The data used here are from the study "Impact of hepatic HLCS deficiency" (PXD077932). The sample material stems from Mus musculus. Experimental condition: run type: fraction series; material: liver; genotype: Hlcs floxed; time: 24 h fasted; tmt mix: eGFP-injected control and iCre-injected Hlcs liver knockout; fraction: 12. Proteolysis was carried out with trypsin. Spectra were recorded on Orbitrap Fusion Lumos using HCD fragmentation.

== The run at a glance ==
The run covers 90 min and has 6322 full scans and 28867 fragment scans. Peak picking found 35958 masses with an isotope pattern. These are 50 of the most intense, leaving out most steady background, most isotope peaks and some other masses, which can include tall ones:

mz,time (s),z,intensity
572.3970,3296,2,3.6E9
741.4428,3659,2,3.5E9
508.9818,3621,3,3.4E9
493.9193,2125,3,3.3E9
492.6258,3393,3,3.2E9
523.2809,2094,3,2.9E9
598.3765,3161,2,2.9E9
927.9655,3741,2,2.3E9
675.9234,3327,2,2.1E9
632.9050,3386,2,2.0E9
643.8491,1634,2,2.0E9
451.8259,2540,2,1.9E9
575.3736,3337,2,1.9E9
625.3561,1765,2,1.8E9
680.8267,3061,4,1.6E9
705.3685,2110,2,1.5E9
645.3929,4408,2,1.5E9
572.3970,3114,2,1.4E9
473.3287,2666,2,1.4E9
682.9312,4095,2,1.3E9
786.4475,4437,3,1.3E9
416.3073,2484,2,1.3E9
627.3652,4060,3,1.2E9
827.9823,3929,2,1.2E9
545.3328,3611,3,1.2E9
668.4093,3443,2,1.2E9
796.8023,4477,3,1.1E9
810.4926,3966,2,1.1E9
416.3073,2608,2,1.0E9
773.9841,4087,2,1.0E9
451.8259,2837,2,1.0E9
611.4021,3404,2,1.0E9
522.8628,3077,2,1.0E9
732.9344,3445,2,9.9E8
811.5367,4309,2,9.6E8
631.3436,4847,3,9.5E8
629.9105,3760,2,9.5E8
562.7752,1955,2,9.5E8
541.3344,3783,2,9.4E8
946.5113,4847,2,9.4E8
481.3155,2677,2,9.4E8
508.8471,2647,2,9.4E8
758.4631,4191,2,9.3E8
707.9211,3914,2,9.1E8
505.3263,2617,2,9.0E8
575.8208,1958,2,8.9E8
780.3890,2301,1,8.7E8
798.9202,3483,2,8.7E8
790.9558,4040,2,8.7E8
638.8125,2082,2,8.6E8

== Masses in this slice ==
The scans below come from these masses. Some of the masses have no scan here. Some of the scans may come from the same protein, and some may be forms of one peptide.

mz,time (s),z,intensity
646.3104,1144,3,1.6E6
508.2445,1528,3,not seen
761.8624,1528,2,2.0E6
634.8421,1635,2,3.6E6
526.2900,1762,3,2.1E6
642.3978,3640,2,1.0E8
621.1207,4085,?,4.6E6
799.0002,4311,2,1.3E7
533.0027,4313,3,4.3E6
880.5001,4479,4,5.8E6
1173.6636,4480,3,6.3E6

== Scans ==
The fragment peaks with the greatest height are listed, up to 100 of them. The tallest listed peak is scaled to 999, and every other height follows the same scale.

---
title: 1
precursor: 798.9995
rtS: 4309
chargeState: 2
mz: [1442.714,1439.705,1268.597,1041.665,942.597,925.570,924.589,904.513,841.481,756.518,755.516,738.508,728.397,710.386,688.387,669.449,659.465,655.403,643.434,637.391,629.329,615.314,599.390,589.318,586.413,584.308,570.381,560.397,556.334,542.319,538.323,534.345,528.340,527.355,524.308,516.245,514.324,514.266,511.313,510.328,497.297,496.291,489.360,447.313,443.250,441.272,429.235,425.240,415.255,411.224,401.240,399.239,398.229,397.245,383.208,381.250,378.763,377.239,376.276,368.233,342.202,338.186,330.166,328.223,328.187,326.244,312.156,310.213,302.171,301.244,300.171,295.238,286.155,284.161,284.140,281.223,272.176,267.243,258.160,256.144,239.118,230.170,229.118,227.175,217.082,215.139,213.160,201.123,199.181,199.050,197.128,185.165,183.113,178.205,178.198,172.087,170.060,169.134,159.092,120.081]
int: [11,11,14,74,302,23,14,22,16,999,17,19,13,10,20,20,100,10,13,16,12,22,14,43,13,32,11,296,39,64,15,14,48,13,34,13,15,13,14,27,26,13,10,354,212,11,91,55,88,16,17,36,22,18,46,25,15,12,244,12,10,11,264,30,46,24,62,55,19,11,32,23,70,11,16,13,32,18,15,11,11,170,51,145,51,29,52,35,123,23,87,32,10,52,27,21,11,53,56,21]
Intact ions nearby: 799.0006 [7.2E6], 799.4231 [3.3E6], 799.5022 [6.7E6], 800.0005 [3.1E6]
Interpreted peaks: y1 +K(+229.16) (376.276); y2 +A (447.313); y3 +I (560.397); y4 +V (659.465); y5 +P (756.518); y6 +W (942.597); y7 +V (1041.665); b2 +IL (227.175); b3 +T (328.223); b4 +D (443.250); b5 +I (556.334); b6 +V (655.403); b7 +W (841.481); y6-NH3 (925.570); b3-H2O (310.213); b4-H2O (425.240); b5-H2O (538.323); b6-H2O (637.391); a2 (199.181); a4 (415.255); a5 (528.340); int. PV-CO (169.134); int. IV-CO (185.165); int. PV (197.128); int. DI-CO (201.123); int. IV (213.160); int. LT (215.139); int. TD (217.082); int. DI (229.118); int. WP-CO (256.144); int. VW-CO (258.160); int. WP (284.140); int. VW (286.155); int. LTD-H2O (312.156); int. DIV (328.187); int. LTD (330.166); int. PVIA (381.250); int. VWP (383.208); int. IVW (399.239); int. TDIV (429.235); int. IVWP (496.291); int. DIVW (514.266); immonium W (159.092); whole tag (230.170)
Assignment: ILTDIVWPVIAK(+229.16)
Probability: 99%

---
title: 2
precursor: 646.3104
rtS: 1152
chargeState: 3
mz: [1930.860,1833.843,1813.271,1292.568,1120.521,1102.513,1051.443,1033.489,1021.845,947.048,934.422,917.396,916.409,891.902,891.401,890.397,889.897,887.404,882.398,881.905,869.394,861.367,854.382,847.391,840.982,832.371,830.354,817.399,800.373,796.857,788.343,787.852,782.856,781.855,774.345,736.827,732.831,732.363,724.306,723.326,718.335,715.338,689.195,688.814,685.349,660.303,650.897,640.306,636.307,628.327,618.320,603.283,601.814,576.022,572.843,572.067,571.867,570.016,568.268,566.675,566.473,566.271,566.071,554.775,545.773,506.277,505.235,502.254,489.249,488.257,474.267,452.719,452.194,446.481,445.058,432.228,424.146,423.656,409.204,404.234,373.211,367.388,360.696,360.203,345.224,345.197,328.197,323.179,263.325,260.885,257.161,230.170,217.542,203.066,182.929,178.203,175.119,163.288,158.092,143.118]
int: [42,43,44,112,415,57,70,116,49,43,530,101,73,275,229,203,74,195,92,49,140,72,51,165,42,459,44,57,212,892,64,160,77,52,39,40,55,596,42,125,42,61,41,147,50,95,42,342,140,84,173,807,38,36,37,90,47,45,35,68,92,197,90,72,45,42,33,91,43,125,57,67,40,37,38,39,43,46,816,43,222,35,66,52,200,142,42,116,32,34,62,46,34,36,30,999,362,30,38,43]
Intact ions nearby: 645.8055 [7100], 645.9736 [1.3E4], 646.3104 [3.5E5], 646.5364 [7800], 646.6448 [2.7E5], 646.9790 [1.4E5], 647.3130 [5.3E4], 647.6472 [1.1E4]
Interpreted peaks: y1 +R (175.119); y3 +AV (345.224); y4 +E (474.267); y6 +GS (618.320); y7 +N (732.363); y8 +D (847.391); y9 +S (934.422); y10 +V (1033.489); y11 +S (1120.521); y13 +GD (1292.568); b1 +(+229.16)-D (345.197); b2 +S (432.228); b3 +G (489.249); b4++ +R (323.179); b6 +GD (817.399); b6++ (409.204); b7++ +S (452.719); b8++ +V (502.254); b9++ +S (545.773); b10++ +D (603.283); b11++ +N (660.303); b12++ +G (688.814); b14++ +SE (796.857); b15++ +A (832.371); b16++ +V (881.905); y1-NH3 (158.092); y2-NH3 (257.161); y3-NH3 (328.197); y7-NH3 (715.338); y9-H2O (916.409); y9-NH3 (917.396); y11-H2O (1102.513); b4-NH3 (628.327); b5-NH3 (685.349); b6-NH3 (800.373); b7-NH3 (887.404); b13-H2O++ (723.326); b14-H2O++ (787.852); b14-NH3++ (788.343); a2 (404.234); prec-H2O+++ (640.306); int. DS (203.066); whole tag (230.170)
Assignment: (+229.16)-DSGRGDSVSDNGSEAVR
Probability: 99%

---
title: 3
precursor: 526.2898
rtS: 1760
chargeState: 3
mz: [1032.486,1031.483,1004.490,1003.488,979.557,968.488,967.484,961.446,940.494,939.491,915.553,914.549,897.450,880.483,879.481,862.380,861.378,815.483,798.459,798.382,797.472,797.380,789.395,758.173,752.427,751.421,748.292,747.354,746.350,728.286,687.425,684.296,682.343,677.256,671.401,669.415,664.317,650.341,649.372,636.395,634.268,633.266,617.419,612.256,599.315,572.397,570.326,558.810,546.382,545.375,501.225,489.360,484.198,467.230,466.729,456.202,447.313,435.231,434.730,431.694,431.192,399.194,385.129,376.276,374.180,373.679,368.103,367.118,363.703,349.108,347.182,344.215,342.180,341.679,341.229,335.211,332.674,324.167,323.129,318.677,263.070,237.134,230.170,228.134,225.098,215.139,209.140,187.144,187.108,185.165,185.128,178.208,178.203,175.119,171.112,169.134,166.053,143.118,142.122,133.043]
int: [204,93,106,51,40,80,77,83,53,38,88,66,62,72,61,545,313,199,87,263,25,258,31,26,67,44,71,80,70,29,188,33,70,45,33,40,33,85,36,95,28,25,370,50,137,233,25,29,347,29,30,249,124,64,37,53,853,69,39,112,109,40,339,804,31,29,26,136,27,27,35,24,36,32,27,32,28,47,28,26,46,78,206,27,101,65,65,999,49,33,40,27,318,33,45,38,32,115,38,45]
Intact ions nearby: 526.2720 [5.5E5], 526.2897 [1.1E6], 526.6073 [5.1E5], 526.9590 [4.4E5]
Interpreted peaks: y1 +K(+229.16) (376.276); y2 +A (447.313); y3 +V (546.382); y4 +A (617.419); b2 +LA (185.128); b3 +R (341.229); b5 +EE (599.315); b6 +M(+15.99) (746.350); b6++ (373.679); b7 +D (861.378); b7++ (431.192); b9 +VA (1031.483); y7-CH4SO (914.549); b7-CH4SO (797.380); b9-CH4SO (967.484); a9 (1003.488); whole tag (230.170); b7++ isotope (431.694); b7-CH4SO isotope (798.382); b9-CH4SO isotope (968.488)
Assignment: LAREEM(+15.99)DVAVAK(+229.16)
Probability: 99%

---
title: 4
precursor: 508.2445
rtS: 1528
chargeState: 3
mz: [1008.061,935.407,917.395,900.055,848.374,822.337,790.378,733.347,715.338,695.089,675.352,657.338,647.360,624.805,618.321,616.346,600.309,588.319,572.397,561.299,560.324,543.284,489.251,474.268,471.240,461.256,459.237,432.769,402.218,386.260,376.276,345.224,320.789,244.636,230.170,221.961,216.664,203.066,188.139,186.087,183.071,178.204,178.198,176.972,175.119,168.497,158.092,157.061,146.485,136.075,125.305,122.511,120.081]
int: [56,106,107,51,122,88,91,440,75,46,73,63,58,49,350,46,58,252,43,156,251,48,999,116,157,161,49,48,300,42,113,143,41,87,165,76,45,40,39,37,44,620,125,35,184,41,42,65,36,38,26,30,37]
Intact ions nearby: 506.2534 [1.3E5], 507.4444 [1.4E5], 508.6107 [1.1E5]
Compared with scan 2, the neutral mass is about 414.20 Da lighter. Shared peaks include that scan's y1, y3, y4 and y6.
Interpreted peaks: y1 +R (175.119); y3 +AV (345.224); y4 +E (474.268); y5 +S (561.299); y6 +G (618.321); y7 +N(+0.98) (733.347); y8 +D (848.374); y9 +S (935.407); b2 +(+229.16)-GD (402.218); b3 +S (489.251); b4 +V (588.319); b5 +S (675.352); b6 +D (790.378); y1-NH3 (158.092); y5-H2O (543.284); y6-H2O (600.309); y7-H2O (715.338); y9-H2O (917.395); b3-H2O (471.240); b5-H2O (657.338); a3 (461.256); a4 (560.324); a5 (647.360); int. DS (203.066); whole tag (230.170)
Assignment: (+229.16)-GDSVSDN(+0.98)GSEAVR
Probability: 99%

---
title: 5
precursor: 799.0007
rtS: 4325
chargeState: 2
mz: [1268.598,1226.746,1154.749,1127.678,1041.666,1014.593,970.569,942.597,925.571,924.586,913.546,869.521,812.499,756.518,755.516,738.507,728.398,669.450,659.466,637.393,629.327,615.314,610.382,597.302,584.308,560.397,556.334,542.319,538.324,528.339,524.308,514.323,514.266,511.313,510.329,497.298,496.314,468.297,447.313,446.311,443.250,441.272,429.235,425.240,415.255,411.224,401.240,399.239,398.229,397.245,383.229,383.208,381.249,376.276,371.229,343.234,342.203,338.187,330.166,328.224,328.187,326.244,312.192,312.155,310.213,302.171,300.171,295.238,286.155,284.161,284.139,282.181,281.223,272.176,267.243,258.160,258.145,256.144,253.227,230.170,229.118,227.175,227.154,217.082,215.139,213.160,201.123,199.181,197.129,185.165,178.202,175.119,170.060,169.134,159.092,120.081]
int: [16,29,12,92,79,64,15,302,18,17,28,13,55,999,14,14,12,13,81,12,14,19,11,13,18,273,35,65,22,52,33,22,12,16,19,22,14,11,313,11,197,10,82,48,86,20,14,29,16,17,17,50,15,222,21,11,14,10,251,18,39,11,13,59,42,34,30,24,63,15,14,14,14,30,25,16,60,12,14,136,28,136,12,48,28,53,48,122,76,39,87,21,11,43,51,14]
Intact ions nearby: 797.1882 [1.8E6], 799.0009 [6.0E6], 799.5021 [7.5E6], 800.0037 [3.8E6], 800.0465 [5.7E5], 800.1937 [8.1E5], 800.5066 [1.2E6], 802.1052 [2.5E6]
Same precursor as scan 1 and at about the same time. The peaks in common include that scan's b5, y1, y2, y3, y4, y5, y6 and y7.
Interpreted peaks: y1 +K(+229.16) (376.276); y2 +A (447.313); y3 +I (560.397); y4 +V (659.466); y5 +P (756.518); y6 +W (942.597); y7 +V (1041.666); y8 +I (1154.749); b2 +IL (227.175); b3 +T (328.224); b4 +D (443.250); b5 +I (556.334); y6-NH3 (925.571); b3-H2O (310.213); b4-H2O (425.240); b5-H2O (538.324); b6-H2O (637.393); a2 (199.181); a4 (415.255); a5 (528.339); int. PV-CO (169.134); int. IV-CO (185.165); int. PV (197.129); int. DI-CO (201.123); int. IV (213.160); int. LT (215.139); int. TD (217.082); int. DI (229.118); int. WP-CO (256.144); int. VW-CO (258.160); int. WP (284.139); int. VW (286.155); int. LTD-H2O (312.155); int. DIV (328.187); int. LTD (330.166); int. PVIA (381.249); int. VWP (383.208); int. IVW (399.239); int. TDIV (429.235); int. DIVW (514.266); immonium W (159.092); whole tag (230.170)
Assignment: ILTDIVWPVIAK(+229.16)
Probability: 99%

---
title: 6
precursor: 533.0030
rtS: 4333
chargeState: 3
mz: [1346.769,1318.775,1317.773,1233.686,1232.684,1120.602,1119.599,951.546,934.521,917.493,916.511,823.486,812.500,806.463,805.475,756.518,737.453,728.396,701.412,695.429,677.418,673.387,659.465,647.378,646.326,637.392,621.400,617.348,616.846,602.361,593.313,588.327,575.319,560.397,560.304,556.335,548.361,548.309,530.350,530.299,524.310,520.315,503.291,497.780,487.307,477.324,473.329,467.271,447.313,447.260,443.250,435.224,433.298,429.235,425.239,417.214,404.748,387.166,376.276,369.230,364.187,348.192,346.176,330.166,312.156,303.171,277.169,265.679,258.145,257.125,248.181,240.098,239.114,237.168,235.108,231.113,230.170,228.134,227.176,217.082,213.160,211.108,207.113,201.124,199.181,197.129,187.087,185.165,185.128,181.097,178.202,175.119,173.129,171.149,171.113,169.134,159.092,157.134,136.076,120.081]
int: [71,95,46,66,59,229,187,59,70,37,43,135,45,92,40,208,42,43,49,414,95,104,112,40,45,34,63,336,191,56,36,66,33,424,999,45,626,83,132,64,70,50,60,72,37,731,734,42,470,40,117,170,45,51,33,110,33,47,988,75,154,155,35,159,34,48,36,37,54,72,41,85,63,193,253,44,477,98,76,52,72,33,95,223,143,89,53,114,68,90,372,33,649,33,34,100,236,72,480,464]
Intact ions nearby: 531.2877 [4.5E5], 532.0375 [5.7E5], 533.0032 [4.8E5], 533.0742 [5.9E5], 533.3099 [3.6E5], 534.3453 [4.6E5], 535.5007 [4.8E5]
Same neutral mass as scan 5, in a different charge state and at about the same time. Recurring here: scan 5's b2, b4, b5, y1, y2, y3, y4 and y5.
Interpreted peaks: y1 +K(+229.16) (376.276); y2 +A (447.313); y3 +I (560.397); y4 +V (659.465); y5 +P (756.518); b2 +IL (227.176); b4 +TD (443.250); b5 +I (556.335); b4-H2O (425.239); b6-H2O (637.392); a2 (199.181); immonium W (159.092); whole tag (230.170)
Assignment: ILTDIVWPVIAK(+229.16)
Probability: 99%

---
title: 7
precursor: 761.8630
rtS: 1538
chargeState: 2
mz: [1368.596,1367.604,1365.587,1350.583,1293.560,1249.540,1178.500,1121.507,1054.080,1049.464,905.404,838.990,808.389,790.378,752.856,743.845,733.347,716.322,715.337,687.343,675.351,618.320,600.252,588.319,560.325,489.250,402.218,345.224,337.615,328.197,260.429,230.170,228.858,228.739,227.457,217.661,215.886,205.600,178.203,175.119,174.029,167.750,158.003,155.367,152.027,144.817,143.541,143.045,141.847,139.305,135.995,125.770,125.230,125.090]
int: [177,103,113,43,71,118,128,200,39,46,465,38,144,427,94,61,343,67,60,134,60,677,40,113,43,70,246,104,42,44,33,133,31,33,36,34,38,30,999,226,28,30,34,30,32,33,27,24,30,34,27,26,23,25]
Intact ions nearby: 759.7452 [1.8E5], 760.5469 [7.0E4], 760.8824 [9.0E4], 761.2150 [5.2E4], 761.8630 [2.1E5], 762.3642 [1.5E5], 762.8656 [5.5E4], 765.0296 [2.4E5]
The same neutral mass as scan 4, in a different charge state and at about the same time. Recurring here: scan 4's b3, b4, b5, b6, y1, y3, y6 and y7.
Interpreted peaks: y1 +R (175.119); y3 +AV (345.224); y6 +GSE (618.320); y7 +N(+0.98) (733.347); y11 (1121.507); b2 +(+229.16)-GD (402.218); b3 +S (489.250); b4 +V (588.319); b5 +S (675.351); b6 +D (790.378); b7 +N(+0.98) (905.404); b9 +GS (1049.464); b10 +E (1178.500); b11 +A (1249.540); y3-NH3 (328.197); y7-H2O (715.337); y7-NH3 (716.322); a4 (560.325); prec-H2O++ (752.856); whole tag (230.170)
Assignment: (+229.16)-GDSVSDN(+0.98)GSEAVR
Probability: 99%

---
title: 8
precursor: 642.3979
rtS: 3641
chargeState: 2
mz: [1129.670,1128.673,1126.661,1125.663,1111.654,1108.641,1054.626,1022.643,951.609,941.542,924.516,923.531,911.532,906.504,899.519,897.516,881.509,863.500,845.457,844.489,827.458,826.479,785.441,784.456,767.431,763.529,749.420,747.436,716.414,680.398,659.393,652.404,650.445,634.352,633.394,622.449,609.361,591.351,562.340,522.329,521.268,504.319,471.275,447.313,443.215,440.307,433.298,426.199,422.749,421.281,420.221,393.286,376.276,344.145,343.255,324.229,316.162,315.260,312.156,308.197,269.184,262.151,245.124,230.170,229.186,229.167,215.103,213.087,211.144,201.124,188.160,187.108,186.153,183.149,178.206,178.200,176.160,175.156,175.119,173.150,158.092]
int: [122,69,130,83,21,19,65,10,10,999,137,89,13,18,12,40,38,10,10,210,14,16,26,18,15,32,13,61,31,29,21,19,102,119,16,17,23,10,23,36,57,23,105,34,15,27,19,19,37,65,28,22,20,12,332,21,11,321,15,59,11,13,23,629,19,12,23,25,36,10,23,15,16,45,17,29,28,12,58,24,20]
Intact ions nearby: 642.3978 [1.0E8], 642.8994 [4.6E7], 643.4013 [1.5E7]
Interpreted peaks: y1 +R (175.119); y2 +S (262.151); y4 +SA (420.221); y5 +T (521.268); y6 +L (634.352); y7 +I (747.436); y8 +P (844.489); y8++ (422.749); y9 +P (941.542); y9++ (471.275); b1 +(+229.16)-L (343.255); b2 +P (440.307); b4 +PI (650.445); b5 +L (763.529); b7 +TS (951.609); b8 +A (1022.643); y1-NH3 (158.092); y2-NH3 (245.124); y3-NH3 (316.162); y8-H2O (826.479); y8-NH3 (827.458); y9-H2O (923.531); y9-NH3 (924.516); a1 (315.260); a4 (622.449); prec-H2O++ (633.394); int. PI-CO (183.149); int. PI (211.144); int. PPI (308.197); int. PIL (324.229); int. PPIL (421.281); int. PPILT (522.329); int. PPILTS (609.361); whole tag (230.170)
Assignment: (+229.16)-LPPILTSASR
Probability: 99%

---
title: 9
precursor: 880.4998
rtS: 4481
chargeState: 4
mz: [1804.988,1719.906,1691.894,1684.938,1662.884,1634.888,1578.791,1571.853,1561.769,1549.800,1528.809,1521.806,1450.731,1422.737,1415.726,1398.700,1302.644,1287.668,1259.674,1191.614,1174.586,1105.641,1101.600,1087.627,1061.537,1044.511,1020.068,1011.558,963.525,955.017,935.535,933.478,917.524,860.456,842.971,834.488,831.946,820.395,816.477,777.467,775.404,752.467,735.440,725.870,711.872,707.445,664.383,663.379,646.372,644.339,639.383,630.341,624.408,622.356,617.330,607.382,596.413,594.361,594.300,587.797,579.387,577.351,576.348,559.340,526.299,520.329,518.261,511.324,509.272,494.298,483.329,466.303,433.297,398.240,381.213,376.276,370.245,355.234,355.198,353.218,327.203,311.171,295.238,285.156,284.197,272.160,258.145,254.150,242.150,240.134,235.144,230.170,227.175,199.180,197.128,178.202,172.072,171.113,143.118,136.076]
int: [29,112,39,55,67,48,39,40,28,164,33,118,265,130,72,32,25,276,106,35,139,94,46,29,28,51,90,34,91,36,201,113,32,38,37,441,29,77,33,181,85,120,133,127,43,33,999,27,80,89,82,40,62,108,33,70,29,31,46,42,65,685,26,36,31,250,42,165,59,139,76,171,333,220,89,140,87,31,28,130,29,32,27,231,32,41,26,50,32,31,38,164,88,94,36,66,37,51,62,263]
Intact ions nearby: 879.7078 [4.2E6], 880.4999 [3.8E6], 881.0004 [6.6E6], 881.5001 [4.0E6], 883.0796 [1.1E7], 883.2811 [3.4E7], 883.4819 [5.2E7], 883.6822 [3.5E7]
Interpreted peaks: y1 +K(+229.16) (376.276); y2 +G (433.297); y3 +S (520.329); y4 +G (577.351); y5 +S (664.383); y6 +I (777.467); y7 +G (834.488); y8 +T (935.535); y10 +GL (1105.641); y20++ (1087.627); b2 +IL (227.175); b3 +G (284.197); b4 +N (398.240); b5 +L (511.324); b6 +L (624.408); b7 +Q (752.467); b14 (1571.853); b15 +L (1684.938); b15++ (842.971); b18++ +PSG (963.525); b19++ +L (1020.068); b20++ +Y (1101.600); y4-H2O (559.340); y5-H2O (646.372); y7-H2O (816.477); y8-H2O (917.524); b4-NH3 (381.213); b5-NH3 (494.298); b6-NH3 (607.382); b7-NH3 (735.440); b18-NH3++ (955.017); b19-NH3++ (1011.558); a2 (199.180); a4 (370.245); a5 (483.329); a6 (596.413); int. LG-CO (143.118); int. LG (171.113); int. GN (172.072); int. SGL-H2O (240.134); int. LQ (242.150); int. GLT-H2O (254.150); int. SGL (258.145); int. GLT (272.160); int. LGN (285.156); int. LPSG (355.198); int. LLQ (355.234); int. PSGLY (518.261); int. PPNER (594.300); int. PSGLYV (617.330); immonium Y (136.076); whole tag (230.170)
Assignment: ILGNLLQPPNERPELPSGLYVLGLTGISGSGK(+229.16)
Probability: 99%

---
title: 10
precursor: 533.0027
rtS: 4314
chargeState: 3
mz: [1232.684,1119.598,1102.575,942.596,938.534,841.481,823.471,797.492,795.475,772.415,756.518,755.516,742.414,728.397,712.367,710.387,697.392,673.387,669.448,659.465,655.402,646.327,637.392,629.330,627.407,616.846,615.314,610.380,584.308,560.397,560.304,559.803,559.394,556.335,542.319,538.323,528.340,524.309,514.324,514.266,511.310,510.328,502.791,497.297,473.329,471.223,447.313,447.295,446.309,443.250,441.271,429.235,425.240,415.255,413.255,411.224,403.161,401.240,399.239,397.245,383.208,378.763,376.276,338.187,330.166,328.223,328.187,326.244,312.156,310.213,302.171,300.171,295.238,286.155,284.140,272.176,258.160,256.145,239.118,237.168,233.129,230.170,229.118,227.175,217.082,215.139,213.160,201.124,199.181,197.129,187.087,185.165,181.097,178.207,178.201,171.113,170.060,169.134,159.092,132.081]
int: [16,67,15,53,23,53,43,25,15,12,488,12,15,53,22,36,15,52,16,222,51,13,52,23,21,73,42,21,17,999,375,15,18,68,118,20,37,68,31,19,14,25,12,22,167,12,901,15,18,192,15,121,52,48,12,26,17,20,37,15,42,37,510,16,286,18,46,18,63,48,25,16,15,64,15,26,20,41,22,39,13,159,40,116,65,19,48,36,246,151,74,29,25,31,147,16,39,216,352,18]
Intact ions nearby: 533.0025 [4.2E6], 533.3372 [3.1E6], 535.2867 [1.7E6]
Same neutral mass as scan 5, at another charge and at about the same time. Recurring here: scan 5's b4, b5, y1, y2, y3, y4, y5 and y6.
Interpreted peaks: y1 +K(+229.16) (376.276); y2 +A (447.313); y3 +I (560.397); y4 +V (659.465); y5 +P (756.518); y5++ (378.763); y6 +W (942.596); b2 +IL (227.175); b3 +T (328.223); b4 +D (443.250); b5 +I (556.335); b6 +V (655.402); b7 +W (841.481); b8 +P (938.534); b3-H2O (310.213); b4-H2O (425.240); b5-H2O (538.323); b6-H2O (637.392); b7-H2O (823.471); a2 (199.181); a4 (415.255); a5 (528.340); a6 (627.407); int. PV-CO (169.134); int. IV-CO (185.165); int. PV (197.129); int. DI-CO (201.124); int. IV (213.160); int. LT (215.139); int. TD (217.082); int. DI (229.118); int. WP-CO (256.145); int. VW-CO (258.160); int. WP (284.140); int. VW (286.155); int. LTD-H2O (312.156); int. DIV (328.187); int. LTD (330.166); int. VWP (383.208); int. IVW (399.239); int. TDIV (429.235); int. DIVW (514.266); immonium W (159.092); whole tag (230.170)
Assignment: ILTDIVWPVIAK(+229.16)
Probability: 99%

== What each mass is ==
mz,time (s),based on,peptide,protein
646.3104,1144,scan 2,(+229.16)-DSGRGDSVSDNGSEAVR,Pdcd4
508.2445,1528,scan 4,(+229.16)-GDSVSDN(+0.98)GSEAVR,Pdcd4
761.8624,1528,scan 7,(+229.16)-GDSVSDN(+0.98)GSEAVR,Pdcd4
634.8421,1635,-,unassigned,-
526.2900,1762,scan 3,LAREEM(+15.99)DVAVAK(+229.16),Coasy
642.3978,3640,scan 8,(+229.16)-LPPILTSASR,Coasy
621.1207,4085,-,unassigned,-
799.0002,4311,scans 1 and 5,ILTDIVWPVIAK(+229.16),Coasy
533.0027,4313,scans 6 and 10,ILTDIVWPVIAK(+229.16),Coasy
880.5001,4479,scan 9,ILGNLLQPPNERPELPSGLYVLGLTGISGSGK(+229.16),Coasy
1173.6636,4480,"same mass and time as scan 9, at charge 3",ILGNLLQPPNERPELPSGLYVLGLTGISGSGK(+229.16),Coasy

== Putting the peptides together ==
- Scans 1, 3, 5, 6, 8, 9 and 10: 4 peptides of Bifunctional coenzyme A synthase (Coasy, Q9DBL7). These scans cover residues 22-31, 339-370 and 438-461 of its 563 residues.
- Scans 2, 4 and 7: 2 peptides of Programmed cell death protein 4 (Pdcd4, Q61823). These scans cover residues 70-86 of its 469 residues.